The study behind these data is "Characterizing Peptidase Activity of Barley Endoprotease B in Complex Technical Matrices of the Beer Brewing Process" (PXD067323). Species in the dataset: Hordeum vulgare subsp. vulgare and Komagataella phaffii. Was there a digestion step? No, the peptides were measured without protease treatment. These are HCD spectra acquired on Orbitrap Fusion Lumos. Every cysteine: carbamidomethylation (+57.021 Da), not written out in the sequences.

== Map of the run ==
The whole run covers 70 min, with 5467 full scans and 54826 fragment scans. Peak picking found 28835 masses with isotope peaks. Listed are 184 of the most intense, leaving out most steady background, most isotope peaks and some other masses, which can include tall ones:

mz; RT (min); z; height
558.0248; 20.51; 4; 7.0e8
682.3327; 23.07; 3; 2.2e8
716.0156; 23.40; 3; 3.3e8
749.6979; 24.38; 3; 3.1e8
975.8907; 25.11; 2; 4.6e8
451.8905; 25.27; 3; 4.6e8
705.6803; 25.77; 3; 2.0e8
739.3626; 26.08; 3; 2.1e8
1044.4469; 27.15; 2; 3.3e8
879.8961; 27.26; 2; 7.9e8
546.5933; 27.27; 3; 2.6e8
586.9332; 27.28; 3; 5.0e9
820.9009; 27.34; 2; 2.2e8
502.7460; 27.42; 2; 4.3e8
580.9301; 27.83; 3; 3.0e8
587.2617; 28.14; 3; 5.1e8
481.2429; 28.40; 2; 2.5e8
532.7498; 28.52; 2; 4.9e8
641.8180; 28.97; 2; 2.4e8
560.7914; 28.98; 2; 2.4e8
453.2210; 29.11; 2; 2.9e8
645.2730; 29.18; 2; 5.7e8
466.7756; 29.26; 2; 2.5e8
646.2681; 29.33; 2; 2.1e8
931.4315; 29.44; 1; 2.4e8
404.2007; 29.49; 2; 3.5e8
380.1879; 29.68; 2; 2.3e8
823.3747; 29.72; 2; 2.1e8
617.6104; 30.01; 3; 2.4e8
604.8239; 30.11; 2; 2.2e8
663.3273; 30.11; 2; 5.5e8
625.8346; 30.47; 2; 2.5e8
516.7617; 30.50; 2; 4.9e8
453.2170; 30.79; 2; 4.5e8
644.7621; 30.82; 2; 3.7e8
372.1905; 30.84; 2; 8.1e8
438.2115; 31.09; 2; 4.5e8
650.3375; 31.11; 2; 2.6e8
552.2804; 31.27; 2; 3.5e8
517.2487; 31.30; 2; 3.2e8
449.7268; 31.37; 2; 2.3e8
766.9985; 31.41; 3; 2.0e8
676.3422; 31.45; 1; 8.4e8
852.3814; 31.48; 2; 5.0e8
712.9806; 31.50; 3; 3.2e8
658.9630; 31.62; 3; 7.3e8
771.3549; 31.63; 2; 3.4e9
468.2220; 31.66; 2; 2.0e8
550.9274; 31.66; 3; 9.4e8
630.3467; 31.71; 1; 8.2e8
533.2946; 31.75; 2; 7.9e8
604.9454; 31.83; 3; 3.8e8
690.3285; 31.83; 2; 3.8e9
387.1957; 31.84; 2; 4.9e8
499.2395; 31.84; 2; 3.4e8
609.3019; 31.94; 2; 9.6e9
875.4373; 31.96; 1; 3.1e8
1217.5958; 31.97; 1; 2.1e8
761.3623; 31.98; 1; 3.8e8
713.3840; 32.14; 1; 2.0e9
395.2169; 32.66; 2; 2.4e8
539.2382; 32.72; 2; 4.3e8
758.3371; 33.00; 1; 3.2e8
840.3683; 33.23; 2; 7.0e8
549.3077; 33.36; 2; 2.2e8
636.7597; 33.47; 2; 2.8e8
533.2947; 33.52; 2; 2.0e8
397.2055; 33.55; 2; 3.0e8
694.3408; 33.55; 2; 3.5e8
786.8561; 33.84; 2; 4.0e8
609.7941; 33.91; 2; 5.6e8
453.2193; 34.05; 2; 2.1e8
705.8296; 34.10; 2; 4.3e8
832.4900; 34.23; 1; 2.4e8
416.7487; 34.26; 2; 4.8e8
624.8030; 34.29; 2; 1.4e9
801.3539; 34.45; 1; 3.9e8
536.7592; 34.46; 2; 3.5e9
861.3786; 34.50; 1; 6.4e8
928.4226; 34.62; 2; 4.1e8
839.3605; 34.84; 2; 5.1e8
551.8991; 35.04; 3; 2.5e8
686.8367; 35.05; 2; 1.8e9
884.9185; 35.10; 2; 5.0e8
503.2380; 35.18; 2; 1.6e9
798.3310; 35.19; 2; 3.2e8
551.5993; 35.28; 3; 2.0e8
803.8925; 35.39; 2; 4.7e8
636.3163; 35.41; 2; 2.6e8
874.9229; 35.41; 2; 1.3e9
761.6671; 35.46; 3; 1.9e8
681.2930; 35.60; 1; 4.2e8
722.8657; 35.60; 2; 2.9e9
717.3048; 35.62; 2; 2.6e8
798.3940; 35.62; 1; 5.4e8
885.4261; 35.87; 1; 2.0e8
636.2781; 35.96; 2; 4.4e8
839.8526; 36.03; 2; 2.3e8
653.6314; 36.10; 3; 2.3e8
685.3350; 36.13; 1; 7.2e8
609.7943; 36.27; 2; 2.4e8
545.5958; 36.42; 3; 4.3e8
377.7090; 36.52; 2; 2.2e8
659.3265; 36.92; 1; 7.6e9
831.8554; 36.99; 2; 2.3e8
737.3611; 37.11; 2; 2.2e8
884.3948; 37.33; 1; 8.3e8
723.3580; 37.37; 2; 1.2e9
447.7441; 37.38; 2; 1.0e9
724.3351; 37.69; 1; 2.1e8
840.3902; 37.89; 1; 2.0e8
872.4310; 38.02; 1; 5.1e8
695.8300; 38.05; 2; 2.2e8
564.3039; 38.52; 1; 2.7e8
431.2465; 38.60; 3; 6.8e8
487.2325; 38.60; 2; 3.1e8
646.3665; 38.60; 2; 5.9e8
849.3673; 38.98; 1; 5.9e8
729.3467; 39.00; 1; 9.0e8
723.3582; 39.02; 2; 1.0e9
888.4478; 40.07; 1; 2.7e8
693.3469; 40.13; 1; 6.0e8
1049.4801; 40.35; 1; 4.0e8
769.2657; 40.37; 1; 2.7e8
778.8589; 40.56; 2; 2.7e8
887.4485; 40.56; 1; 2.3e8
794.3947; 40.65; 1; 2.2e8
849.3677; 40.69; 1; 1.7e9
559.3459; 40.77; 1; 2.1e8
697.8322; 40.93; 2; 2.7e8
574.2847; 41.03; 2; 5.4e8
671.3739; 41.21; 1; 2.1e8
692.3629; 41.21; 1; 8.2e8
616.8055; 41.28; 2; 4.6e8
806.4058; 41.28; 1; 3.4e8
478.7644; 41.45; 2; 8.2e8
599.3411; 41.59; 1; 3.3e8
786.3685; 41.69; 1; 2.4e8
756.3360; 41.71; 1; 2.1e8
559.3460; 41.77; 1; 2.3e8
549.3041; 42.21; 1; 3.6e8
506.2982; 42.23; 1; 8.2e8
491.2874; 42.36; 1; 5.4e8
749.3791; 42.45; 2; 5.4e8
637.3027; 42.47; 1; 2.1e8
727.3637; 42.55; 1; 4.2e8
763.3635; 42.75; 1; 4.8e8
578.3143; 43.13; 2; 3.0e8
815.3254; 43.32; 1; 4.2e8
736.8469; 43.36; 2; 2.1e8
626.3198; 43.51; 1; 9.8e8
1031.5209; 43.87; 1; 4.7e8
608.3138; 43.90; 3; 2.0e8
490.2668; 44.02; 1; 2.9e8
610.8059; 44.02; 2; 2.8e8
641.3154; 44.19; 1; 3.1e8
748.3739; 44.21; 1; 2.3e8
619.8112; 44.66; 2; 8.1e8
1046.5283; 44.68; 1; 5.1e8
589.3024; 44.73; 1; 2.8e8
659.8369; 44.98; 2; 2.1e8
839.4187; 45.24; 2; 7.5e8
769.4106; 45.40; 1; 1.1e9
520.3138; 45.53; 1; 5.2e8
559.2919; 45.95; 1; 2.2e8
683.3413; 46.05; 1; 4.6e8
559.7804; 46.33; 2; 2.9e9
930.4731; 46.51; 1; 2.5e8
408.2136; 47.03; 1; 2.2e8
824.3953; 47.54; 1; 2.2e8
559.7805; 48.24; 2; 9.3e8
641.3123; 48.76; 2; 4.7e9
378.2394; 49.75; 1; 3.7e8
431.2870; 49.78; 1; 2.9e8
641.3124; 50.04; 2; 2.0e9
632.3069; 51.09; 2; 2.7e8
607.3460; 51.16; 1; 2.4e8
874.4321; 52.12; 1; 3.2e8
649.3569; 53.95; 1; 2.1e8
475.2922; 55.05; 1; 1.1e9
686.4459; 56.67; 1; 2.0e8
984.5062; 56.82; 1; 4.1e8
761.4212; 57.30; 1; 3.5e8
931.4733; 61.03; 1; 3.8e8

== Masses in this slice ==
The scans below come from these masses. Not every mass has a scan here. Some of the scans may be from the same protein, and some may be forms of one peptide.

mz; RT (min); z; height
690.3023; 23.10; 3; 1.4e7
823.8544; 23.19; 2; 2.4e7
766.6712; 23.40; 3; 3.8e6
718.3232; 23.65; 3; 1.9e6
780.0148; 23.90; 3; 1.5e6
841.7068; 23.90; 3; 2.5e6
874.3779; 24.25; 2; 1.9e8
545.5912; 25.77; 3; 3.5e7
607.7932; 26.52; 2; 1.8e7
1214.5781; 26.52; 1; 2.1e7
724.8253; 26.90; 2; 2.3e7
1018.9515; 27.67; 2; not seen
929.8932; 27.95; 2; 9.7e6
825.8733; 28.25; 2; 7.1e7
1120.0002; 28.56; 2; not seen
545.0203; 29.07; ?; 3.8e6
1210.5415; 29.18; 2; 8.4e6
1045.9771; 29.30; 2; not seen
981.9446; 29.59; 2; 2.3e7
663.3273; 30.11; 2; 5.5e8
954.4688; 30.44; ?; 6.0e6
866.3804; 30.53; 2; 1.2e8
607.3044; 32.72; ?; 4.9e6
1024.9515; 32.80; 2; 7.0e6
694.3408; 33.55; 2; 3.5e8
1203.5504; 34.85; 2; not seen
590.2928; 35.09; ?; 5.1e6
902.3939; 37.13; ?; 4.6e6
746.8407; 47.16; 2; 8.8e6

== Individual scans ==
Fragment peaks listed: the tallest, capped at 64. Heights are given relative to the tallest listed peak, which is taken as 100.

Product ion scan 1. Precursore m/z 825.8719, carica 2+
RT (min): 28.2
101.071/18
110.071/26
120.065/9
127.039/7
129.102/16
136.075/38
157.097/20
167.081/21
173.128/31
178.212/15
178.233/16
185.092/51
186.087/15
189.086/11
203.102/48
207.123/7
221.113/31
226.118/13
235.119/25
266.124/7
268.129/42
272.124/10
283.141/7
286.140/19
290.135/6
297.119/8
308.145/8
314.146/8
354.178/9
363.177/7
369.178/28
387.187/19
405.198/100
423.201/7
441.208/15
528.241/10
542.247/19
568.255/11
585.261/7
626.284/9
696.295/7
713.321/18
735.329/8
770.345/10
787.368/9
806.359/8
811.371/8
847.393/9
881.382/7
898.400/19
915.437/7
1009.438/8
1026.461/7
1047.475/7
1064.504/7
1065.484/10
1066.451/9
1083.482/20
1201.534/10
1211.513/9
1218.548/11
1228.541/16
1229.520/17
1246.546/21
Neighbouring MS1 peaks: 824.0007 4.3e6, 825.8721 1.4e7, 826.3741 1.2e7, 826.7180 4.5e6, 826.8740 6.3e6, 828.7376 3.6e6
Assigned peaks: y1+ at 120.065, y2+ at 221.113, y3+ at 308.145, y4+ at 405.198, b2+ at 185.092, b4+ at 441.208, b5+ at 528.241, b6+ at 585.261, b7+ at 713.321, b8+ at 770.345, b9+ at 898.400, b10+ at 1026.461, b11+ at 1083.482, b12+ at 1246.546, y2-H2O+ at 203.102, y3-H2O+ at 290.135, y4-H2O+ at 387.187, y7-H2O+ at 735.329, b2-H2O+ at 167.081, b4-H2O+ at 423.201, b7-NH3+ at 696.295, b9-NH3+ at 881.382, b10-NH3+ at 1009.438, b11-NH3+ at 1066.451, b12-H2O+ at 1228.541, b12-NH3+ at 1229.520, a2+ at 157.097, a12+ at 1218.548, internal GQ at 186.087, internal ST at 189.086, internal PQ at 226.118, internal PST-H2O at 268.129, internal PST at 286.140, internal QGQ at 314.146, internal PQQ at 354.178, Imm-Q at 101.071, Imm-Y at 136.075
ID: SPQQSGQGQQGYPSTT [near certain, 99%]

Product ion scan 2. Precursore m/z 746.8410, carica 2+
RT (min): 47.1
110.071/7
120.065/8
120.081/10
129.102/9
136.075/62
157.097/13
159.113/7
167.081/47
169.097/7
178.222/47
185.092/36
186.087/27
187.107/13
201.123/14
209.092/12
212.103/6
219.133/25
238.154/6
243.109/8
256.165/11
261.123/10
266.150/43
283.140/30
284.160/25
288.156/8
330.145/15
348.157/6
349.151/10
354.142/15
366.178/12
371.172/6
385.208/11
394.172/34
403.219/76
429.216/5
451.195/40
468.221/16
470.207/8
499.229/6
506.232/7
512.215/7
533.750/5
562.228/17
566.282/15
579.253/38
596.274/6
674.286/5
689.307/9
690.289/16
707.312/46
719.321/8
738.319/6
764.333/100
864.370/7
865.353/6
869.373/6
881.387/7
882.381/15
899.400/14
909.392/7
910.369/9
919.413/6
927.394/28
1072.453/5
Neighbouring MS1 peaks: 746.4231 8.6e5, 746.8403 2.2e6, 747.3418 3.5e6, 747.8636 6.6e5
Assigned peaks: y1+ at 120.065, y2+ at 219.133, y4+ at 403.219, y5+ at 566.282, b2+ at 209.092, b4+ at 394.172, b5+ at 451.195, b6+ at 579.253, b7+ at 707.312, b8+ at 764.333, b9+ at 927.394, y2-H2O+ at 201.123, y3-H2O+ at 288.156, y4-H2O+ at 385.208, b6-NH3+ at 562.228, b7-H2O+ at 689.307, b7-NH3+ at 690.289, b9-H2O+ at 909.392, b9-NH3+ at 910.369, b10-H2O+ at 1072.453, a4+ at 366.178, a9+ at 899.400, prec-NH3++ at 738.319, internal PS-CO at 157.097, internal SV-CO at 159.113, internal PS-H2O at 167.081, internal SV-H2O at 169.097, internal PS at 185.092, internal GQ at 186.087, internal SV at 187.107, internal GQG at 243.109, internal YP at 261.123, internal PSV-H2O at 266.150, internal PGQ at 283.140, internal PSV at 284.160, internal YPS-H2O at 330.145, internal YPS at 348.157, internal QGY at 349.151, internal PGQGQ at 468.221, internal QGYY at 512.215, Imm-Y at 136.075
ID: (pyro)-QPGQGQQGYYPSVT [near certain, 99%]

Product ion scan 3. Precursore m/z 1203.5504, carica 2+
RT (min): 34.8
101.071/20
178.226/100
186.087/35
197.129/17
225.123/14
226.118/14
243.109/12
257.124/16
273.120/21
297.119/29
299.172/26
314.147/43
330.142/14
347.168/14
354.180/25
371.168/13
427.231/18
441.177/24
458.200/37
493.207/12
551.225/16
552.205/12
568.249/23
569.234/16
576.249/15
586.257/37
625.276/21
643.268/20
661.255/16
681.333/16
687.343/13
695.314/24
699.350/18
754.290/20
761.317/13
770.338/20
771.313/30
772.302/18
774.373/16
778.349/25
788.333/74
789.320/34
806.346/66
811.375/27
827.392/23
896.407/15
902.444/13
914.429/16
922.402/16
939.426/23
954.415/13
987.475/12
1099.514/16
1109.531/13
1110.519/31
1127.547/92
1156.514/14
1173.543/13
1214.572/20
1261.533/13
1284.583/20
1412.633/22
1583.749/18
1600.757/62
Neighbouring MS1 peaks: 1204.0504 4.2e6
Assigned peaks: y7+ at 687.343, y8+ at 774.373, y9+ at 902.444, y11+ at 1127.547, y12+ at 1214.572, y16+ at 1600.757, b3+ at 273.120, b4+ at 330.142, b5+ at 458.200, b6+ at 586.257, b8+ at 806.346, y3-H2O+ at 299.172, y4-H2O+ at 427.231, y11-H2O+ at 1109.531, y11-NH3+ at 1110.519, y16-NH3+ at 1583.749, b5-NH3+ at 441.177, b6-H2O+ at 568.249, b6-NH3+ at 569.234, b7-H2O+ at 625.276, b8-H2O+ at 788.333, b8-NH3+ at 789.320, b13-H2O+ at 1261.533, a8+ at 778.349, internal GQ at 186.087, internal PQ at 226.118, internal GQG at 243.109, internal QQ at 257.124, internal QGQ at 314.147, internal PQQ at 354.180, internal GQGQ at 371.168, Imm-Q at 101.071
ID: SGQGQQGYPSTTSPQQSGQGQQLG [very likely, 90%]

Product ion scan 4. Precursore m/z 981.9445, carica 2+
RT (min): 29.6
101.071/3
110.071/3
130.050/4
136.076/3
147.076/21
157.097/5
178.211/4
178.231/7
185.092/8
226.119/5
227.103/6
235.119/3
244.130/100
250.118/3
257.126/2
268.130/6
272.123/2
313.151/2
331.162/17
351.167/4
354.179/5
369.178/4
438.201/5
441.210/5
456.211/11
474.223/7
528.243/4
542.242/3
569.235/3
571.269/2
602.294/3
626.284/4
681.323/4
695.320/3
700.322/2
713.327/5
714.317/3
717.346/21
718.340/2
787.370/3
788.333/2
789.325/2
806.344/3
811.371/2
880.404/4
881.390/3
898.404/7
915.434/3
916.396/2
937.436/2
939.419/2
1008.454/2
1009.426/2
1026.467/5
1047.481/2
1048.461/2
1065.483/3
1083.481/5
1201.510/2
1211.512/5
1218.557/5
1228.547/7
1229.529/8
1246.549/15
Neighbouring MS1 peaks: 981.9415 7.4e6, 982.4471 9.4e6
Compared with scan 1, the neutral mass is about 312.15 Da heavier. The peaks in common include that scan's b2+, b4+, b5+, b7+, b9+, b10+, b11+ and b12+. Moved by the same mass: scan 1's y4+ to 717.346 (y7+ here).
Assigned peaks: y1+ at 147.076, y2+ at 244.130, y3+ at 331.162, y7+ at 717.346, y8+ at 880.404, y9+ at 937.436, y10+ at 1065.483, b2+ at 185.092, b3+ at 313.151, b4+ at 441.210, b5+ at 528.243, b7+ at 713.327, b9+ at 898.404, b10+ at 1026.467, b11+ at 1083.481, b12+ at 1246.549, y1-NH3+ at 130.050, y2-H2O+ at 226.119, y2-NH3+ at 227.103, y7-NH3+ at 700.322, y10-H2O+ at 1047.481, y10-NH3+ at 1048.461, b7-H2O+ at 695.320, b9-NH3+ at 881.390, b10-H2O+ at 1008.454, b10-NH3+ at 1009.426, b12-H2O+ at 1228.547, b12-NH3+ at 1229.529, a2+ at 157.097, a12+ at 1218.557, internal QQ at 257.126, internal PQQ at 354.179, internal PSTTS at 474.223, Imm-Q at 101.071, Imm-Y at 136.076
ID: SPQQSGQGQQGYPSTTSPQ [near certain, 99%]

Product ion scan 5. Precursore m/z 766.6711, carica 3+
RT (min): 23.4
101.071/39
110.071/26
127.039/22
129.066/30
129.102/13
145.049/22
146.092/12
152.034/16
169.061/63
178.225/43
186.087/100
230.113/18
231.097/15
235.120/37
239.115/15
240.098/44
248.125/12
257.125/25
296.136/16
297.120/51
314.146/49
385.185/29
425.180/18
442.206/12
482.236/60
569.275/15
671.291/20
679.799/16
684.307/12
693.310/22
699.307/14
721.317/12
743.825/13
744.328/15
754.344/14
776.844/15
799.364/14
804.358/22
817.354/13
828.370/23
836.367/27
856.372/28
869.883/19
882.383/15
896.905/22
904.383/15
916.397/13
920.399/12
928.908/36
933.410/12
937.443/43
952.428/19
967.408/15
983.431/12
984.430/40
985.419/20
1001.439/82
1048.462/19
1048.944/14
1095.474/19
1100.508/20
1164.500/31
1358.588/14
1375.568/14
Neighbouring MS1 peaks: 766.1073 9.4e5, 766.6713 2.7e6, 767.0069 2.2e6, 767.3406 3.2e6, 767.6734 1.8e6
Assigned peaks: y2+ at 248.125, y3+ at 385.185, y4+ at 482.236, y5+ at 569.275, y7+ at 817.354, y8+ at 904.383, y9+ at 1001.439, y10+ at 1164.500, y12+ at 1358.588, y12++ at 679.799, y13++ at 743.825, y15++ at 836.367, y17++ at 928.908, b2+ at 186.087, b3+ at 314.146, b4+ at 442.206, b7+ at 684.307, y2-H2O+ at 230.113, y2-NH3+ at 231.097, y9-CH4SO+ at 937.443, y9-H2O+ at 983.431, y10-CH4SO+ at 1100.508, y12-NH3++ at 671.291, y17-CH4SO++ at 896.905, y17-NH3++ at 920.399, y18-NH3++ at 984.430, y19-NH3++ at 1048.462, b2-NH3+ at 169.061, b3-H2O+ at 296.136, b3-NH3+ at 297.120, b4-NH3+ at 425.180, b16-H2O++ at 856.372, internal PH at 235.120, internal QQ at 257.125, Imm-Q at 101.071, Imm-H at 110.071, y13++ isotope at 744.328
ID: GQQQGQGQQGHYPSM(ox)TSPHQT [near certain, 99%]

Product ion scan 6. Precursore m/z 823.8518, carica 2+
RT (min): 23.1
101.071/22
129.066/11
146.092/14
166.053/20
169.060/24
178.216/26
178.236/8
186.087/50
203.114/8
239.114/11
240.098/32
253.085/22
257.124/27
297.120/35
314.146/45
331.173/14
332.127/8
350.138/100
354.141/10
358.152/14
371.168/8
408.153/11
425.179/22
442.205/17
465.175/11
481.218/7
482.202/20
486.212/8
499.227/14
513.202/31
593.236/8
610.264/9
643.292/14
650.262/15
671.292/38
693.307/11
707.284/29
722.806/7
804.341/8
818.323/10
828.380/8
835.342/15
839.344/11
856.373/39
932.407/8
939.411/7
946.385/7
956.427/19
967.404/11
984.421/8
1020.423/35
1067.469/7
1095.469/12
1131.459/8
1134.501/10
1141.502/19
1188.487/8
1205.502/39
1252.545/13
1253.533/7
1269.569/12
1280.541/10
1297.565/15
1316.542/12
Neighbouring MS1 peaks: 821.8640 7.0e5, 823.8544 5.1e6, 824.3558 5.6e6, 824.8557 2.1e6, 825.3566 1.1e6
Against scan 5, the neutral mass is about 651.30 Da lighter. The peaks in common include that scan's b2+, b3+ and b4+. Moved by the same mass: that scan's y7+ to 166.053 (y1+ here), y8+ to 253.085 (y2+ here), y9+ to 350.138 (y3+ here), y10+ to 513.202 (y4+ here), y12+ to 707.284 (y6+ here).
Assigned peaks: y1+ at 166.053, y2+ at 253.085, y3+ at 350.138, y4+ at 513.202, y5+ at 650.262, y6+ at 707.284, y7+ at 835.342, y8++ at 482.202, y9+ at 1020.423, y11+ at 1205.502, b2+ at 186.087, b3+ at 314.146, b4+ at 442.205, b5+ at 499.227, b11+ at 1134.501, b12+ at 1297.565, y3-H2O+ at 332.127, y7-NH3+ at 818.323, y9-CH4SO+ at 956.427, y10-NH3+ at 1131.459, y11-CH4SO+ at 1141.502, y12-NH3+ at 1316.542, y13-NH3++ at 722.806, b2-NH3+ at 169.060, b3-NH3+ at 297.120, b4-NH3+ at 425.179, b5-H2O+ at 481.218, b6-NH3+ at 610.264, b12-NH3+ at 1280.541, a12+ at 1269.569, internal QQ at 257.124, internal GHY at 358.152, internal QGQG at 371.168, internal QGHY at 486.212, Imm-Q at 101.071
ID: GQQQGQGQQGHYPSM(ox) [near certain, 99%]

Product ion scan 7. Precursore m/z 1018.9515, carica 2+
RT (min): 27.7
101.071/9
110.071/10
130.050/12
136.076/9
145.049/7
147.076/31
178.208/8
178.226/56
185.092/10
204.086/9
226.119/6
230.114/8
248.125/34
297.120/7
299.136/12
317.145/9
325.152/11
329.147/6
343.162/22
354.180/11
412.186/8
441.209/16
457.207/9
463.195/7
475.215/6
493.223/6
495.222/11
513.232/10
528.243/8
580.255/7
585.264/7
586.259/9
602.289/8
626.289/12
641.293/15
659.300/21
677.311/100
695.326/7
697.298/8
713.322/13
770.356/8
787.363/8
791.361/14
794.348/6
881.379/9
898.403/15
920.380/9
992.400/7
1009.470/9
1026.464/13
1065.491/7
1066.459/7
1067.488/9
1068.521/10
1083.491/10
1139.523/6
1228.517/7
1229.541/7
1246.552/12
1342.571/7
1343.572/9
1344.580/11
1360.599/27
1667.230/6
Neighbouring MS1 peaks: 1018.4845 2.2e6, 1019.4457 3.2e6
Assigned peaks: y1+ at 147.076, y2+ at 248.125, y5+ at 493.223, y6+ at 580.255, y7+ at 677.311, y8+ at 791.361, b2+ at 185.092, b4+ at 441.209, b5+ at 528.243, b6+ at 585.264, b7+ at 713.322, b8+ at 770.356, b9+ at 898.403, b10+ at 1026.464, b11+ at 1083.491, b12+ at 1246.552, b13+ at 1360.599, y1-NH3+ at 130.050, y2-H2O+ at 230.114, y3-H2O+ at 317.145, y5-H2O+ at 475.215, y7-H2O+ at 659.300, b9-NH3+ at 881.379, b11-NH3+ at 1066.459, b12-H2O+ at 1228.517, b12-NH3+ at 1229.541, b13-H2O+ at 1342.571, b13-NH3+ at 1343.572, internal PQ at 226.119, internal NPS at 299.136, internal PSGT at 343.162, internal PQQ at 354.180, internal QGYN at 463.195, internal PQQSGQ at 626.289, Imm-Q at 101.071, Imm-Y at 136.076, b13-NH3+ isotope at 1344.580
ID: SPQQSGQGQQGYNPSGTSTQ [near certain, 99%]

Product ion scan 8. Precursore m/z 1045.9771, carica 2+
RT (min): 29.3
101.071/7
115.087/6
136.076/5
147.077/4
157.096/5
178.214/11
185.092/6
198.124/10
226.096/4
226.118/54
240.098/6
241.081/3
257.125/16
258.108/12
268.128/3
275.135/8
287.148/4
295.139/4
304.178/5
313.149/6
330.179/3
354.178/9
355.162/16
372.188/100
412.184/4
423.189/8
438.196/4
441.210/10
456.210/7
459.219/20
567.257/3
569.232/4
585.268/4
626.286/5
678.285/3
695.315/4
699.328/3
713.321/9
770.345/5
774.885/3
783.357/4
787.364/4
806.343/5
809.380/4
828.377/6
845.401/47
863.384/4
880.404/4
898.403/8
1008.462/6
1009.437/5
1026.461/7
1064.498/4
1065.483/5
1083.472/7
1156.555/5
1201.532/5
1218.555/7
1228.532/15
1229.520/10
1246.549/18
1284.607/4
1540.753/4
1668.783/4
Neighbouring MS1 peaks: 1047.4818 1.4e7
Against scan 4, the neutral mass is about 128.07 Da heavier. The peaks in common include scan 4's b3+, b4+, b7+, b9+, b10+, b11+, b12+ and y1+. Shifted by that mass: that scan's y2+ to 372.188 (y3+ here), y3+ to 459.219 (y4+ here), y7+ to 845.401 (y8+ here), y8+ to 1008.462 (y9+ here), y9+ to 1065.483 (y10+ here).
Assigned peaks: y1+ at 147.077, y2+ at 275.135, y3+ at 372.188, y4+ at 459.219, y8+ at 845.401, y9+ at 1008.462, y10+ at 1065.483, b2+ at 185.092, b3+ at 313.149, b4+ at 441.210, b6+ at 585.268, b7+ at 713.321, b8+ at 770.345, b9+ at 898.403, b10+ at 1026.461, b11+ at 1083.472, b12+ at 1246.549, y2-H2O+ at 257.125, y2-NH3+ at 258.108, y3-H2O+ at 354.178, y3-NH3+ at 355.162, y8-NH3+ at 828.377, b3-H2O+ at 295.139, b6-H2O+ at 567.257, b7-H2O+ at 695.315, b10-NH3+ at 1009.437, b12-H2O+ at 1228.532, b12-NH3+ at 1229.520, a2+ at 157.096, a12+ at 1218.555, internal PQ-CO at 198.124, internal PQ at 226.118, internal PQQSGQ at 626.286, Imm-Q at 101.071, Imm-Y at 136.076
ID: SPQQSGQGQQGYPSTTSPQQ [near certain, 99%]

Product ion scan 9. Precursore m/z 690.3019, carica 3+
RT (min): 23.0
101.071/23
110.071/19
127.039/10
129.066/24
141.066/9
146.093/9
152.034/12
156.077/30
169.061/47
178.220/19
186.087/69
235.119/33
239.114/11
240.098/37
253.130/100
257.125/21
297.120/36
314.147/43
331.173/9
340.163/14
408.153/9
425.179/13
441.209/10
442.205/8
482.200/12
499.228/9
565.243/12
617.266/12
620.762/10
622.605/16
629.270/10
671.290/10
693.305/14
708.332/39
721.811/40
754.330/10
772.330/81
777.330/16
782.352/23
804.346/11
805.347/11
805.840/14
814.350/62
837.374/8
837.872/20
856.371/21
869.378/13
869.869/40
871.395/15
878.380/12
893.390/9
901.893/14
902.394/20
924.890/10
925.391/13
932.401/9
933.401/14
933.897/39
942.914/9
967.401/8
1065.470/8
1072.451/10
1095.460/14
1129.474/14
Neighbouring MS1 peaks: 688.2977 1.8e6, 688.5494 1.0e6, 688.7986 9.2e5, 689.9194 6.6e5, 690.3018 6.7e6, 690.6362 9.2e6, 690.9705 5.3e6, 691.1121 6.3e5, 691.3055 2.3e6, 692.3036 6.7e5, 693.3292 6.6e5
Compared with scan 5, this peptide measures about 229.11 Da lighter. Shared peaks include that scan's b2+, b3+ and b4+. Shifted by that mass: scan 5's y3+ to 156.077 (y1+ here), y4+ to 253.130 (y2+ here), y5+ to 340.163 (y3+ here), y9+ to 772.330 (y7+ here), y12+ to 1129.474 (y10+ here).
Assigned peaks: y1+ at 156.077, y2+ at 253.130, y3+ at 340.163, y4+ at 441.209, y7+ at 772.330, y9+ at 1072.451, y10+ at 1129.474, y10++ at 565.243, y11++ at 629.270, y12++ at 693.305, y13++ at 721.811, y15++ at 814.350, y16++ at 878.380, b2+ at 186.087, b3+ at 314.147, b4+ at 442.205, b5+ at 499.228, y2-H2O+ at 235.119, y7-CH4SO+ at 708.332, y8-CH4SO+ at 871.395, y10-CH4SO+ at 1065.470, y11-NH3++ at 620.762, y14-NH3++ at 777.330, y15-CH4SO++ at 782.352, y15-H2O++ at 805.347, y16-H2O++ at 869.378, y16-NH3++ at 869.869, y17-H2O++ at 933.401, y17-NH3++ at 933.897, b2-NH3+ at 169.061, b3-NH3+ at 297.120, b4-NH3+ at 425.179, b5-NH3+ at 482.200, b15-H2O++ at 805.840, b16-H2O++ at 856.371, internal QQ at 257.125, Imm-Q at 101.071, Imm-H at 110.071
ID: GQQQGQGQQGHYPSM(ox)TSPH [near certain, 99%]

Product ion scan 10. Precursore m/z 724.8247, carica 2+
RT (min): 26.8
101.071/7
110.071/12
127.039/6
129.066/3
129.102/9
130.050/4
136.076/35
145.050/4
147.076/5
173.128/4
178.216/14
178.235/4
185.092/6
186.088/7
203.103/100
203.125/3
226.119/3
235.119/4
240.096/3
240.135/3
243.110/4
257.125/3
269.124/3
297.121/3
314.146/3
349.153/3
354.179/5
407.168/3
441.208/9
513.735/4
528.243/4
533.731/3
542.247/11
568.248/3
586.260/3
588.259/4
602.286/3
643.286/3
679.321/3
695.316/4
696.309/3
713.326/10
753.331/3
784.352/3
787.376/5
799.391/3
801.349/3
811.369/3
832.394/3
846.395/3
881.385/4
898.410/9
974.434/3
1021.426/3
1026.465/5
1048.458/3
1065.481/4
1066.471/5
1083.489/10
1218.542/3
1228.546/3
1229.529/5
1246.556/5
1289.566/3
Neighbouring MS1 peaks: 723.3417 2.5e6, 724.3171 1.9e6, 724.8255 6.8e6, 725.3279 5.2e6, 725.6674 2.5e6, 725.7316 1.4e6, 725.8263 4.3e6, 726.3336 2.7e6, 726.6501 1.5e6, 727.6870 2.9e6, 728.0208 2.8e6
Relative to scan 1, this peptide measures about 202.09 Da lighter. Recurring here: that scan's b2+, b4+, b5+, b7+, b9+, b10+, b11+ and b12+. Shifted by that mass: that scan's y4+ to 203.103 (y2+ here).
Assigned peaks: y2+ at 203.103, b2+ at 185.092, b4+ at 441.208, b5+ at 528.243, b7+ at 713.326, b9+ at 898.410, b10+ at 1026.465, b11+ at 1083.489, b12+ at 1246.556, b7-H2O+ at 695.316, b8-NH3+ at 753.331, b9-NH3+ at 881.385, b11-H2O+ at 1065.481, b11-NH3+ at 1066.471, b12-H2O+ at 1228.546, b12-NH3+ at 1229.529, internal GQ at 186.088, internal PQ at 226.119, internal GQG at 243.110, internal QQ at 257.125, internal QGQ at 314.146, internal QGY at 349.153, internal PQQ at 354.179, Imm-Q at 101.071, Imm-Y at 136.076
ID: SPQQSGQGQQGYPS [near certain, 99%]

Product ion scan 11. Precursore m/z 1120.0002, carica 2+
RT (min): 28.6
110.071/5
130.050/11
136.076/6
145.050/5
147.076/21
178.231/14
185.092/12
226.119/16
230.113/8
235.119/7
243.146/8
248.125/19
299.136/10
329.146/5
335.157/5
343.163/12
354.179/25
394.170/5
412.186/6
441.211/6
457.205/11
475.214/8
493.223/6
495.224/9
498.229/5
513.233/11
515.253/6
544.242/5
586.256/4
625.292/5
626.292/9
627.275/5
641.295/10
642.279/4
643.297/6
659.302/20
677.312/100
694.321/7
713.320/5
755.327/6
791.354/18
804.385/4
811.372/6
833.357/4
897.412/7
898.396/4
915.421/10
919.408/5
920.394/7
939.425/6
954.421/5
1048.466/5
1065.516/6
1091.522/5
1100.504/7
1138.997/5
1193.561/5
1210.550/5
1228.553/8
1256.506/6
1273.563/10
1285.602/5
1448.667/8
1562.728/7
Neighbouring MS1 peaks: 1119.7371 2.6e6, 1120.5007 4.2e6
Against scan 7, the neutral mass is about 202.10 Da heavier. The peaks in common include scan 7's y1+, y2+, y5+, y7+ and y8+. Shifted by that mass: scan 7's b4+ to 643.297 (b6+ here), b7+ to 915.421 (b9+ here), b9+ to 1100.504 (b11+ here), b10+ to 1228.553 (b12+ here), b11+ to 1285.602 (b13+ here).
Assigned peaks: y1+ at 147.076, y2+ at 248.125, y3+ at 335.157, y5+ at 493.223, y7+ at 677.312, y8+ at 791.354, y9+ at 954.421, b5+ at 515.253, b6+ at 643.297, b9+ at 915.421, b11+ at 1100.504, b12+ at 1228.553, b13+ at 1285.602, b14+ at 1448.667, y1-NH3+ at 130.050, y2-H2O+ at 230.113, y5-H2O+ at 475.214, y7-H2O+ at 659.302, b2-H2O+ at 185.092, b5-NH3+ at 498.229, b6-H2O+ at 625.292, b7-NH3+ at 713.320, b9-H2O+ at 897.412, b9-NH3+ at 898.396, b12-H2O+ at 1210.550, internal PQ at 226.119, internal NPS at 299.136, internal PSGT at 343.163, internal PQQ at 354.179, internal SPQQ at 441.211, internal PQQSGQ at 626.292, Imm-Y at 136.076
ID: TTSPQQSGQGQQGYNPSGTSTQ [near certain, 99%]

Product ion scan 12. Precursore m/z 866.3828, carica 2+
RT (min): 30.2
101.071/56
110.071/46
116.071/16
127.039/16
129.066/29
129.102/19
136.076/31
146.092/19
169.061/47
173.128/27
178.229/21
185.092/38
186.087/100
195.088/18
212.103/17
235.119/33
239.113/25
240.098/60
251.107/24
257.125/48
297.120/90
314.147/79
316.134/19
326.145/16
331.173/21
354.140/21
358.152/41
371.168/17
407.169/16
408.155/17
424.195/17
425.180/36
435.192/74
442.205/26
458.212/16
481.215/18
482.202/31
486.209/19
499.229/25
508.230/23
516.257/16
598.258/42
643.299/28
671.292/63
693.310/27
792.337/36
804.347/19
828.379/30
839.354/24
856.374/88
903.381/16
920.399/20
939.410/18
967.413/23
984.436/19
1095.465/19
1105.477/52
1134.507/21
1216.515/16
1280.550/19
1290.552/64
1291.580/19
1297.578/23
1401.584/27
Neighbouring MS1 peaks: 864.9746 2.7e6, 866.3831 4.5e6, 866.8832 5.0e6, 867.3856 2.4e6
Relative to scan 6, the neutral mass is about 85.06 Da heavier. Shared peaks include scan 6's b2+, b3+, b4+, b5+, b11+ and b12+. Shifted by that mass: scan 6's y1+ to 251.107 (y2+ here), y3+ to 435.192 (y4+ here), y4+ to 598.258 (y5+ here), y6+ to 792.337 (y7+ here), y7+ to 920.399 (y8+ here).
Assigned peaks: y2+ at 251.107, y4+ at 435.192, y5+ at 598.258, y7+ at 792.337, y8+ at 920.399, y10+ at 1105.477, y12+ at 1290.552, b2+ at 186.087, b3+ at 314.147, b4+ at 442.205, b5+ at 499.229, b11+ at 1134.507, b12+ at 1297.578, y11-NH3+ at 1216.515, y13-NH3+ at 1401.584, b2-NH3+ at 169.061, b3-NH3+ at 297.120, b4-H2O+ at 424.195, b4-NH3+ at 425.180, b5-H2O+ at 481.215, b5-NH3+ at 482.202, b12-NH3+ at 1280.550, internal PS at 185.092, internal GH at 195.088, internal QQ at 257.125, internal PSM at 316.134, internal GHY at 358.152, internal QGQG at 371.168, internal QGHY at 486.209, Imm-Q at 101.071, Imm-H at 110.071, Imm-Y at 136.076
ID: GQQQGQGQQGHYPSMT [near certain, 99%]

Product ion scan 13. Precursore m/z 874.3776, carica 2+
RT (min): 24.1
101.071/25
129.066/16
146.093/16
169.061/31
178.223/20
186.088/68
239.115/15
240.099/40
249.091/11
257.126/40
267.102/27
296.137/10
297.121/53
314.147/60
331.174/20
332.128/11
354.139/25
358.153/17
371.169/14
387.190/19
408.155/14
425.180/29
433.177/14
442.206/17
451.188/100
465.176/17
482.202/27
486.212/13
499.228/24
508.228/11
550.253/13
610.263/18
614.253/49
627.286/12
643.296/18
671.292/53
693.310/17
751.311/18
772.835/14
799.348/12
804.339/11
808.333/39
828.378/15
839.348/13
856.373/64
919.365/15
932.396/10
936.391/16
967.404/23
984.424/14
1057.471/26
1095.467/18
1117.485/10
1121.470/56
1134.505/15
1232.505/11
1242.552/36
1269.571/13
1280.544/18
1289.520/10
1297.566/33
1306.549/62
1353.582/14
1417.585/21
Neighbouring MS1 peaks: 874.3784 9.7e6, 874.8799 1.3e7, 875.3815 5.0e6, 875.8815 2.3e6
Against scan 12, this peptide measures about 15.99 Da heavier. Shared peaks include scan 12's b2+, b3+, b4+, b5+, b11+ and b12+. Shifted by that mass: that scan's y2+ to 267.102, y4+ to 451.188, y5+ to 614.253, y7+ to 808.333, y8+ to 936.391.
Assigned peaks: y2+ at 267.102, y4+ at 451.188, y5+ at 614.253, y6+ at 751.311, y7+ at 808.333, y8+ at 936.391, y10+ at 1121.470, y12+ at 1306.549, b2+ at 186.088, b3+ at 314.147, b4+ at 442.206, b5+ at 499.228, b6+ at 627.286, b11+ at 1134.505, b12+ at 1297.566, y2-H2O+ at 249.091, y4-CH4SO+ at 387.190, y4-H2O+ at 433.177, y5-CH4SO+ at 550.253, y8-NH3+ at 919.365, y10-CH4SO+ at 1057.471, y11-NH3+ at 1232.505, y12-CH4SO+ at 1242.552, y12-NH3+ at 1289.520, y13-NH3+ at 1417.585, y14-H2O++ at 772.835, b2-NH3+ at 169.061, b3-H2O+ at 296.137, b3-NH3+ at 297.121, b4-NH3+ at 425.180, b5-NH3+ at 482.202, b6-NH3+ at 610.263, b11-NH3+ at 1117.485, b12-NH3+ at 1280.544, a12+ at 1269.571, internal QQ at 257.126, internal PSM(ox) at 332.128, internal GHY at 358.153, internal QGQG at 371.169, internal QGHY at 486.212, Imm-Q at 101.071
ID: GQQQGQGQQGHYPSM(ox)T [near certain, 99%]

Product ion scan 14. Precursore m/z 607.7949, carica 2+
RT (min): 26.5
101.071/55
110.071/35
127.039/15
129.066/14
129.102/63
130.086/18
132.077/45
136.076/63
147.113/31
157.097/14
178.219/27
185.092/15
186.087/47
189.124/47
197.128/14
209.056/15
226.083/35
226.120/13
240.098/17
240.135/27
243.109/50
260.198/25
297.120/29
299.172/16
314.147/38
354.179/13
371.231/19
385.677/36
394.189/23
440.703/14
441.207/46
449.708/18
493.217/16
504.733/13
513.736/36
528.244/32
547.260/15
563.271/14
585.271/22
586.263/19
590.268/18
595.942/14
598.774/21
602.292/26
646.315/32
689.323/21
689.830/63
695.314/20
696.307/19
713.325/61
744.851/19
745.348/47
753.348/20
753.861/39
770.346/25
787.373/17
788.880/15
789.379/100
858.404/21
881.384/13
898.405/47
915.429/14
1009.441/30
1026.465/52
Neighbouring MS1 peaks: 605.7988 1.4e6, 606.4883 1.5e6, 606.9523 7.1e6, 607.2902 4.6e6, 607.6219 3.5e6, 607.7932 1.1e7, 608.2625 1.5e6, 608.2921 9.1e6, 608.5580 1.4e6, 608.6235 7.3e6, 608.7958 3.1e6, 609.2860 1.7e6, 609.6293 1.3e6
Assigned peaks: y2+ at 189.124, b2+ at 185.092, b4+ at 441.207, b5+ at 528.244, b6+ at 585.271, b7+ at 713.325, b8+ at 770.346, b9+ at 898.405, b10+ at 1026.465, y3-H2O+ at 299.172, b7-H2O+ at 695.314, b9-NH3+ at 881.384, b10-NH3+ at 1009.441, a2+ at 157.097, internal GQG at 243.109, internal QGQ at 314.147, internal PQQ at 354.179, Imm-Q at 101.071
ID: SPQQSGQGQQLG [near certain, 98%]

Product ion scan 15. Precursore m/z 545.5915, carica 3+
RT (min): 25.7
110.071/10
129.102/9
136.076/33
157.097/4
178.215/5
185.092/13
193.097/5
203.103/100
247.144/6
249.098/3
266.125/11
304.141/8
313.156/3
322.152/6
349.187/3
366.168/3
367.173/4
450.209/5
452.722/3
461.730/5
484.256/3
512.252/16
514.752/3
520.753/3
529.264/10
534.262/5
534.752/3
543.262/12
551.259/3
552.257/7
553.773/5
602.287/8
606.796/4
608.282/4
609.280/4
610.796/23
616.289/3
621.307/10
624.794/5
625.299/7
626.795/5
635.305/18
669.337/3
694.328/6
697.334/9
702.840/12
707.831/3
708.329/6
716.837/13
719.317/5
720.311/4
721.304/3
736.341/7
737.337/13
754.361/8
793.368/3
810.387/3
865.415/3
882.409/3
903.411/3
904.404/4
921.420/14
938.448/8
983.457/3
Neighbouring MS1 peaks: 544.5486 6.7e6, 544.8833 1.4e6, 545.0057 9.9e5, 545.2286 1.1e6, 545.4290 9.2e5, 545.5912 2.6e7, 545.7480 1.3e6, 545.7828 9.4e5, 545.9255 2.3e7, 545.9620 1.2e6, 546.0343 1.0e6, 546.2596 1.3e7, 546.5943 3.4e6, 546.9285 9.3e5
Assigned peaks: y2+ at 203.103, y3+ at 366.168, b2+ at 185.092, b3+ at 322.152, b4+ at 450.209, b5+ at 551.259, b6+ at 608.282, b7+ at 736.341, b8+ at 793.368, b9+ at 921.420, b11++ at 553.773, b12++ at 635.305, b13++ at 716.837, y8-NH3+ at 882.409, b3-H2O+ at 304.141, b7-NH3+ at 719.317, b9-H2O+ at 903.411, b9-NH3+ at 904.404, b12-NH3++ at 626.795, b13-H2O++ at 707.831, b13-NH3++ at 708.329, a2+ at 157.097, internal HQ at 266.125, internal KGY at 349.187, internal HQT at 367.173, internal KGYY at 512.252, Imm-H at 110.071, Imm-Y at 136.076
ID: SPHQTGQGQKGYYPS [near certain, 99%]

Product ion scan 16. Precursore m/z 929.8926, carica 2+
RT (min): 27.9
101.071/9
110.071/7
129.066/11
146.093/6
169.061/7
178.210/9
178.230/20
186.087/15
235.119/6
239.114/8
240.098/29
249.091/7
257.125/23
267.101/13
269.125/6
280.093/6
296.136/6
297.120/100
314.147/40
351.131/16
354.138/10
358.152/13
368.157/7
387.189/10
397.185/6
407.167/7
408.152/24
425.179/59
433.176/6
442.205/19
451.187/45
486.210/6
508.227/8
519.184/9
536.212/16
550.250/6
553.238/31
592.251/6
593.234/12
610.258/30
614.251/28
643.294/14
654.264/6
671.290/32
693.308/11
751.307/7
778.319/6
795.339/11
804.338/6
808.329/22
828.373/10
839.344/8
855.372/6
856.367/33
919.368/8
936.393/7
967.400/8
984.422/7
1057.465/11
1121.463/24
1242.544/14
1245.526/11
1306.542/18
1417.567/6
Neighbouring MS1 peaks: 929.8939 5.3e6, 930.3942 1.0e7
Against scan 13, this peptide measures about 111.03 Da heavier. Shared peaks include that scan's y2+, y4+, y5+, y6+, y7+, y8+, y10+ and y12+. Shifted by that mass: that scan's b2+ to 297.120 (b3+ here), b3+ to 425.179 (b4+ here), b4+ to 553.238 (b5+ here), b5+ to 610.258 (b6+ here), b11+ to 1245.526 (b12+ here).
Assigned peaks: y2+ at 267.101, y3+ at 354.138, y4+ at 451.187, y5+ at 614.251, y6+ at 751.307, y7+ at 808.329, y8+ at 936.393, y10+ at 1121.463, y12+ at 1306.542, b2+ at 169.061, b3+ at 297.120, b4+ at 425.179, b5+ at 553.238, b6+ at 610.258, b8+ at 795.339, b12+ at 1245.526, y2-H2O+ at 249.091, y4-CH4SO+ at 387.189, y4-H2O+ at 433.176, y5-CH4SO+ at 550.250, y8-NH3+ at 919.368, y10-CH4SO+ at 1057.465, y12-CH4SO+ at 1242.544, b3-NH3+ at 280.093, b4-H2O+ at 407.167, b4-NH3+ at 408.152, b5-NH3+ at 536.212, b6-H2O+ at 592.251, b6-NH3+ at 593.234, b8-NH3+ at 778.319, a3+ at 269.125, a4+ at 397.185, internal GQ at 186.087, internal QQ at 257.125, internal GQQ at 314.147, internal GHY at 358.152, internal GQQQ at 442.205, internal QGHY at 486.210, Imm-Q at 101.071, Imm-H at 110.071
ID: (pyro)-QGQQQGQGQQGHYPSM(ox)T [near certain, 99%]

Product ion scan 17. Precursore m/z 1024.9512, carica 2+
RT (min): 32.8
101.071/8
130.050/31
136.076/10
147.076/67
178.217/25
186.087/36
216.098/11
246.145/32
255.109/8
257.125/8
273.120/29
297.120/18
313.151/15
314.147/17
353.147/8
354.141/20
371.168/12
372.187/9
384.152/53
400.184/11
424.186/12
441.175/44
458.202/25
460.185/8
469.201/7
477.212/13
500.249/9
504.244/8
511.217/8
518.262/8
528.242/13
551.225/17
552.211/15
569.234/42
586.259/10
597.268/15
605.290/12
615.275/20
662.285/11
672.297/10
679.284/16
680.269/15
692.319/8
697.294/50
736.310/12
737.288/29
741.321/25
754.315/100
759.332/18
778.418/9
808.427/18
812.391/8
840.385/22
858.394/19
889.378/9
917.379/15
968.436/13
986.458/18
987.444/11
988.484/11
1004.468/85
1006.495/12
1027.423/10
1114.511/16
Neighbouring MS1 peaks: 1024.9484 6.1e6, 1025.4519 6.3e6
Assigned peaks: y1+ at 147.076, y2+ at 246.145, y5+ at 518.262, y6+ at 605.290, y7+ at 692.319, y11+ at 1004.468, b4+ at 384.152, b5+ at 441.175, b6+ at 569.234, b7+ at 697.294, b8+ at 754.315, b9+ at 917.379, y1-NH3+ at 130.050, y4-H2O+ at 372.187, y5-H2O+ at 500.249, y11-H2O+ at 986.458, y11-NH3+ at 987.444, y12-H2O+ at 1114.511, b6-H2O+ at 551.225, b6-NH3+ at 552.211, b7-H2O+ at 679.284, b7-NH3+ at 680.269, b8-H2O+ at 736.310, b8-NH3+ at 737.288, b10-H2O+ at 1027.423, a9+ at 889.378, internal GQ at 186.087, internal SQ at 216.098, internal SGQ-H2O at 255.109, internal QQ at 257.125, internal SGQ at 273.120, internal QPS at 313.151, internal QGQ at 314.147, internal GQGQ at 371.168, internal PSGAS at 400.184, internal QQGY at 477.212, Imm-Q at 101.071, Imm-Y at 136.076
ID: (pyro)-QSGQGQQGYQPSGASSQGSVQ [near certain, 99%]

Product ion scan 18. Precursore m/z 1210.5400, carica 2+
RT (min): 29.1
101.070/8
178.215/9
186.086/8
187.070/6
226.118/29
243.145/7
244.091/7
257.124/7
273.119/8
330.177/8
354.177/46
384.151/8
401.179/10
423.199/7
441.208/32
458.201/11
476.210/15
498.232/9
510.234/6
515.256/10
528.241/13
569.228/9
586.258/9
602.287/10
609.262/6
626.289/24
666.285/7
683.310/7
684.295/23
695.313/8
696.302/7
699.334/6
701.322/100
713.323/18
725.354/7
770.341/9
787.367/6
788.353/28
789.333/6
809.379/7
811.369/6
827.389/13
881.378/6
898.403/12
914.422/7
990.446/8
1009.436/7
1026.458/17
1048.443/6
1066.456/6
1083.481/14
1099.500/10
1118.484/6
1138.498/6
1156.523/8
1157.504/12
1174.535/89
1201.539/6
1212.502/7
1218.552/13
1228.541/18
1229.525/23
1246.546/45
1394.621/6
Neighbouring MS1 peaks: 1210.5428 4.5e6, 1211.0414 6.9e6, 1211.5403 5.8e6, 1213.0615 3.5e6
Against scan 8, this peptide measures about 329.13 Da heavier. The peaks in common include that scan's b4+, b7+, b8+, b9+, b10+, b11+ and b12+. Moved by the same mass: scan 8's y1+ to 476.210 (y5+ here), y3+ to 701.322 (y7+ here), y4+ to 788.353 (y8+ here), y8+ to 1174.535 (y12+ here), y10+ to 1394.621 (y14+ here).
Assigned peaks: y5+ at 476.210, y7+ at 701.322, y8+ at 788.353, y10+ at 990.446, y12+ at 1174.535, y14+ at 1394.621, b4+ at 441.208, b5+ at 528.241, b7+ at 713.323, b8+ at 770.341, b9+ at 898.403, b10+ at 1026.458, b11+ at 1083.481, b12+ at 1246.546, y2-H2O+ at 186.086, y2-NH3+ at 187.070, y3-NH3+ at 244.091, y5-H2O+ at 458.201, y6-H2O+ at 586.258, y7-H2O+ at 683.310, y7-NH3+ at 684.295, y12-H2O+ at 1156.523, y12-NH3+ at 1157.504, b4-H2O+ at 423.199, b5-H2O+ at 510.234, b7-H2O+ at 695.313, b7-NH3+ at 696.302, b9-NH3+ at 881.378, b10-NH3+ at 1009.436, b11-NH3+ at 1066.456, b12-H2O+ at 1228.541, b12-NH3+ at 1229.525, a12+ at 1218.552, prec-H2O++ at 1201.539, internal PQ at 226.118, internal QQ at 257.124, internal QSG at 273.119, internal PQQ at 354.177, internal QQSG at 401.179, internal PQQSG at 498.232, internal PQQSGQ at 626.289, Imm-Q at 101.070
ID: SPQQSGQGQQGYPSTTSPQQSGQG [near certain, 99%]

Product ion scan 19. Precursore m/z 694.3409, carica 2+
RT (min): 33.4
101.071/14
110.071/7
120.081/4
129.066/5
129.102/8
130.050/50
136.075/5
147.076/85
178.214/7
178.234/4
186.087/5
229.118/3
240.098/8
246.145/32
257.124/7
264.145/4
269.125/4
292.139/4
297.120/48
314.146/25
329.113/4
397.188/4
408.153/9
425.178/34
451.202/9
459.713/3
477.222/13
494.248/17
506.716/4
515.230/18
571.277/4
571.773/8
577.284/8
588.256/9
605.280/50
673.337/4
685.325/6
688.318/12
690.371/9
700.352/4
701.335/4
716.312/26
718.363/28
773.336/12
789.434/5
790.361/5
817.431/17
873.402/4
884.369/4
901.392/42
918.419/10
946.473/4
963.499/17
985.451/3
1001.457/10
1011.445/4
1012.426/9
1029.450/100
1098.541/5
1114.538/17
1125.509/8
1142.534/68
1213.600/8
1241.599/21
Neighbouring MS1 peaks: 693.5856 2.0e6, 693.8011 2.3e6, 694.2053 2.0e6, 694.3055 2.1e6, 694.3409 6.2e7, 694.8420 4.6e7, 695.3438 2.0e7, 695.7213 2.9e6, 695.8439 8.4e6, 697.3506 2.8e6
Assigned peaks: y1+ at 147.076, y2+ at 246.145, y9+ at 963.499, b3+ at 297.120, b4+ at 425.178, b7+ at 716.312, b8+ at 773.336, b9+ at 901.392, b9++ at 451.202, b10+ at 1029.450, b10++ at 515.230, b11+ at 1142.534, b11++ at 571.773, b12+ at 1241.599, y1-H2O+ at 129.066, y1-NH3+ at 130.050, y2-NH3+ at 229.118, y9-NH3+ at 946.473, b4-NH3+ at 408.153, b9-NH3+ at 884.369, b10-H2O+ at 1011.445, b10-NH3+ at 1012.426, b10-NH3++ at 506.716, b11-NH3+ at 1125.509, a3+ at 269.125, a7+ at 688.318, a9+ at 873.402, a10+ at 1001.457, a11+ at 1114.538, a12+ at 1213.600, internal GQ at 186.087, internal QQ at 257.124, internal PGH at 292.139, internal GQQ at 314.146, internal PGHGQ at 477.222, internal PGHGQQ at 605.280, Imm-Q at 101.071, Imm-H at 110.071
ID: (pyro)-QGQQPGHGQQLVQ [near certain, 99%]

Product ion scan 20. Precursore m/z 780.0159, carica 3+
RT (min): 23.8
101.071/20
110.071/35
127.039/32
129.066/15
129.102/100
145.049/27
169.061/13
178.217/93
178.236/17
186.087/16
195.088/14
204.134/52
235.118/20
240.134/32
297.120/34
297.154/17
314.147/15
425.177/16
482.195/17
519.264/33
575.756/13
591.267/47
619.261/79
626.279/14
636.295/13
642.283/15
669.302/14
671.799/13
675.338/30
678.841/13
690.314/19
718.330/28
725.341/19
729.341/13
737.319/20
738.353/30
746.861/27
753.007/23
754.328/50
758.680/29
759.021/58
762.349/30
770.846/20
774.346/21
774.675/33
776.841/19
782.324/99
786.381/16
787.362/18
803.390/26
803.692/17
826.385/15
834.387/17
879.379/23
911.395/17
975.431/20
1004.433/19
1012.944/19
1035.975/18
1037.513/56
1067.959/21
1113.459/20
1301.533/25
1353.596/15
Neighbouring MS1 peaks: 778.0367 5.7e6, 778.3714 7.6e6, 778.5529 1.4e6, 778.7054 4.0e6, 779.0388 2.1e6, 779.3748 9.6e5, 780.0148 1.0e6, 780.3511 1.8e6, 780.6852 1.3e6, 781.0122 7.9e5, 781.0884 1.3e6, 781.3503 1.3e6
Assigned peaks: y2+ at 204.134, y7+ at 675.338, y8+ at 803.390, y10+ at 1037.513, y10++ at 519.264, b2+ at 169.061, b3+ at 297.120, b4+ at 425.177, b5+ at 482.195, b6+ at 619.261, b7+ at 782.324, b8+ at 879.379, b10+ at 1113.459, b12+ at 1301.533, b17++ at 911.395, b18++ at 975.431, b20++ at 1067.959, y8-NH3+ at 786.381, y19-NH3++ at 1012.944, a6+ at 591.267, a7+ at 754.328, prec-CH4SO+++ at 758.680, prec-NH3+++ at 774.346, internal GQQ at 314.147, Imm-Q at 101.071, Imm-H at 110.071, prec-CH4SO+++ isotope at 759.021, prec-NH3+++ isotope at 774.675
ID: (pyro)-QGQQGHYPSM(ox)TSPHQTGQGQKG [near certain, 99%]

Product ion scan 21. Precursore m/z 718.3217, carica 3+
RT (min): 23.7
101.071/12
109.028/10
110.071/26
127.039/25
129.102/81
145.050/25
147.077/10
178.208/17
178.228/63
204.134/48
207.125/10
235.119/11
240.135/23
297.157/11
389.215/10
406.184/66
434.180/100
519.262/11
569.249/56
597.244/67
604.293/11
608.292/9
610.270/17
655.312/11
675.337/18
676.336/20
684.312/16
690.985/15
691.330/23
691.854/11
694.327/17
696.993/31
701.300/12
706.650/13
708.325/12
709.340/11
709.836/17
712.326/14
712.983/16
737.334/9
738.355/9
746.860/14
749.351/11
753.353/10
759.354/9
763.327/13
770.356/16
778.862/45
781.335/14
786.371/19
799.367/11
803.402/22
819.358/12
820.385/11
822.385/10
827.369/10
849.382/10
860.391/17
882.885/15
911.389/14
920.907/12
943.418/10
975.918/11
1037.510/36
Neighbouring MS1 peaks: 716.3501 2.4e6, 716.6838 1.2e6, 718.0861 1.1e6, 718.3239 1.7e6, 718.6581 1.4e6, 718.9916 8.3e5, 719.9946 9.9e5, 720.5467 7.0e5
Relative to scan 20, this peptide measures about 185.08 Da lighter. Recurring here: that scan's y2+, y7+, y8+, y10+ and y10++. Shifted by that mass, divided by the ion's charge: that scan's b6+ to 434.180 (b4+ here), b7+ to 597.244 (b5+ here), b18++ to 882.885 (b16++ here).
Assigned peaks: y2+ at 204.134, y4+ at 389.215, y7+ at 675.337, y8+ at 803.402, y10+ at 1037.510, y10++ at 519.262, y15++ at 778.862, y16++ at 860.391, b4+ at 434.180, b5+ at 597.244, b7+ at 781.335, b16++ at 882.885, b17++ at 911.389, y8-NH3+ at 786.371, y12-H2O++ at 604.293, y15-CH4SO++ at 746.860, y15-NH3++ at 770.356, b7-H2O+ at 763.327, a4+ at 406.184, a5+ at 569.249, prec-CH4SO+++ at 696.993, prec-H2O+++ at 712.326, Imm-Q at 101.071, Imm-H at 110.071
ID: (pyro)-QQGHYPSM(ox)TSPHQTGQGQKG [very likely, 90%]

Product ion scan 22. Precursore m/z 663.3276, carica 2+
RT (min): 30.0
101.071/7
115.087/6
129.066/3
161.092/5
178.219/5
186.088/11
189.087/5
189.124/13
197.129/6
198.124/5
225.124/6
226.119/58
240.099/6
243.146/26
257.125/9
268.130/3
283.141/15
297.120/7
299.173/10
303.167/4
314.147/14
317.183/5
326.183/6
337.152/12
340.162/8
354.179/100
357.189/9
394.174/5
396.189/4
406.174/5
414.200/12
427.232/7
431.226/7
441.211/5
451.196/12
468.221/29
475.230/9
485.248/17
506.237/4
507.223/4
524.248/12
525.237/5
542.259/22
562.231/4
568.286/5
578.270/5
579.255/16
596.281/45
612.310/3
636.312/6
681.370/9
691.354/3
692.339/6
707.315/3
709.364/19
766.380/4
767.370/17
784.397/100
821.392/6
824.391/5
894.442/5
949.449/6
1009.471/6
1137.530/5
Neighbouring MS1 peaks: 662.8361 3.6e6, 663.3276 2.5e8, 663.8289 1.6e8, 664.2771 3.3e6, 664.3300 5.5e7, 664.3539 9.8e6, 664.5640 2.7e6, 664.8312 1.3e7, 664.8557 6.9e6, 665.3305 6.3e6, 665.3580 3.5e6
Assigned peaks: y2+ at 189.124, y3+ at 317.183, y8+ at 784.397, b2+ at 189.087, b4+ at 414.200, b5+ at 542.259, b8+ at 824.391, b10+ at 1009.471, b11+ at 1137.530, y3-H2O+ at 299.173, y4-H2O+ at 427.232, y8-NH3+ at 767.370, b3-H2O+ at 268.130, b4-H2O+ at 396.189, b5-H2O+ at 524.248, b5-NH3+ at 525.237, a2+ at 161.092, internal QPG at 283.141, internal QGQ at 314.147, internal PGQG at 340.162, internal PQQ at 354.179, internal SPQQ at 441.211, internal PGQGQ at 468.221, internal PGQGQQ at 596.281, internal PQQPGQ at 636.312, Imm-Q at 101.071
ID: TSPQQPGQGQQLG [near certain, 99%]

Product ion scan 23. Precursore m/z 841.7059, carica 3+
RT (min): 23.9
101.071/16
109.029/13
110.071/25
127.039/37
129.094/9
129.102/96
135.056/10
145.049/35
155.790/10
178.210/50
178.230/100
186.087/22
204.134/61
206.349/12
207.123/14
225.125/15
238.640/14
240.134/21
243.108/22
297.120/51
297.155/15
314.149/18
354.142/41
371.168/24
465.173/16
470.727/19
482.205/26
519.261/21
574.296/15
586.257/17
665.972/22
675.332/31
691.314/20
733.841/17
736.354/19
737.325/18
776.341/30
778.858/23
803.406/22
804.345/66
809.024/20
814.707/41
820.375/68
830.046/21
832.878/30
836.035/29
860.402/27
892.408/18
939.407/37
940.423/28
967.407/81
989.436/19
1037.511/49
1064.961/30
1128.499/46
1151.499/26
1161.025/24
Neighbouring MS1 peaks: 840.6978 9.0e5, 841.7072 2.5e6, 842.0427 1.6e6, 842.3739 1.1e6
Against scan 20, this peptide measures about 185.07 Da heavier. Shared peaks include that scan's b3+, y2+, y7+, y8+, y10+ and y10++. Moved by the same mass: scan 20's b6+ to 804.345 (b8+ here), b7+ to 967.407 (b9+ here).
Assigned peaks: y2+ at 204.134, y6+ at 574.296, y7+ at 675.332, y8+ at 803.406, y9++ at 470.727, y10+ at 1037.511, y10++ at 519.261, y15++ at 778.858, y16++ at 860.402, b3+ at 297.120, b4+ at 354.142, b5+ at 482.205, b8+ at 804.345, b9+ at 967.407, b11+ at 1151.499, b5-NH3+ at 465.173, a8+ at 776.341, a9+ at 939.407, prec-CH4SO+++ at 820.375, prec-NH3+++ at 836.035, internal GQG at 243.108, internal QGQ at 314.149, internal GQGQ at 371.168, Imm-Q at 101.071, Imm-H at 110.071
ID: (pyro)-QGQGQQGHYPSM(ox)TSPHQTGQGQKG [near certain, 99%]

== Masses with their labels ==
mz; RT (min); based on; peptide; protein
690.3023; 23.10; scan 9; GQQQGQGQQGHYPSM(ox)TSPH; Predicted protein (F2EA67)
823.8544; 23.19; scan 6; GQQQGQGQQGHYPSM(ox); Predicted protein (F2EA67)
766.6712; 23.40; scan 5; GQQQGQGQQGHYPSM(ox)TSPHQT; Predicted protein (F2EA67)
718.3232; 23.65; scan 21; (pyro)-QQGHYPSM(ox)TSPHQTGQGQKG; Predicted protein (F2EA67)
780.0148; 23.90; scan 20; (pyro)-QGQQGHYPSM(ox)TSPHQTGQGQKG; Predicted protein (F2EA67)
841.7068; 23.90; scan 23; (pyro)-QGQGQQGHYPSM(ox)TSPHQTGQGQKG; Predicted protein (F2EA67)
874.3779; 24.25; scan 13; GQQQGQGQQGHYPSM(ox)T; Predicted protein (F2EA67)
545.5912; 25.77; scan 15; SPHQTGQGQKGYYPS; Predicted protein (F2EA67)
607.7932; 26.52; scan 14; SPQQSGQGQQLG; Predicted protein (F2EA67)
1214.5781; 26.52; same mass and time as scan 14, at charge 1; SPQQSGQGQQLG; Predicted protein (F2EA67)
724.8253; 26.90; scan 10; SPQQSGQGQQGYPS; Predicted protein (F2EA67)
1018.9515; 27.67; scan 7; SPQQSGQGQQGYNPSGTSTQ; Predicted protein (F2EA67)
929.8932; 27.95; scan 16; (pyro)-QGQQQGQGQQGHYPSM(ox)T; Predicted protein (F2EA67)
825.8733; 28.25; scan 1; SPQQSGQGQQGYPSTT; Predicted protein (F2EA67)
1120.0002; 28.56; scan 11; TTSPQQSGQGQQGYNPSGTSTQ; Predicted protein (F2EA67)
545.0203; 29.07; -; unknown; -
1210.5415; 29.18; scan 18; SPQQSGQGQQGYPSTTSPQQSGQG; Predicted protein (F2EA67)
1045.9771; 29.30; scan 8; SPQQSGQGQQGYPSTTSPQQ; Predicted protein (F2EA67)
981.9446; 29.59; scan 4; SPQQSGQGQQGYPSTTSPQ; Predicted protein (F2EA67)
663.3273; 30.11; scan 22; TSPQQPGQGQQLG; Predicted protein (F2EA67)
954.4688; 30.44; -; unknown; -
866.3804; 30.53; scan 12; GQQQGQGQQGHYPSMT; Predicted protein (F2EA67)
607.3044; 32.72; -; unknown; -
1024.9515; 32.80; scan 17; (pyro)-QSGQGQQGYQPSGASSQGSVQ; Predicted protein (F2EA67)
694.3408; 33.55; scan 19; (pyro)-QGQQPGHGQQLVQ; Predicted protein (F2EA67)
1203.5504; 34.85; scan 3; SGQGQQGYPSTTSPQQSGQGQQLG; Predicted protein (F2EA67)
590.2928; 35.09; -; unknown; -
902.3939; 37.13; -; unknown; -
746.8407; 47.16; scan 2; (pyro)-QPGQGQQGYYPSVT; Predicted protein (F2EA67)

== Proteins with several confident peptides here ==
- Scans 1, 2, 3, 4, 5, 6, 7, 8, 9, 10, 11, 12, 13, 14, 15, 16, 17, 18, 19, 20, 21, 22 and 23: 22 peptides of Predicted protein (F2EA67, Hordeum vulgare). These scans cover residues 260-301, 333-354, 374-430 and 436-456 of its 747 residues.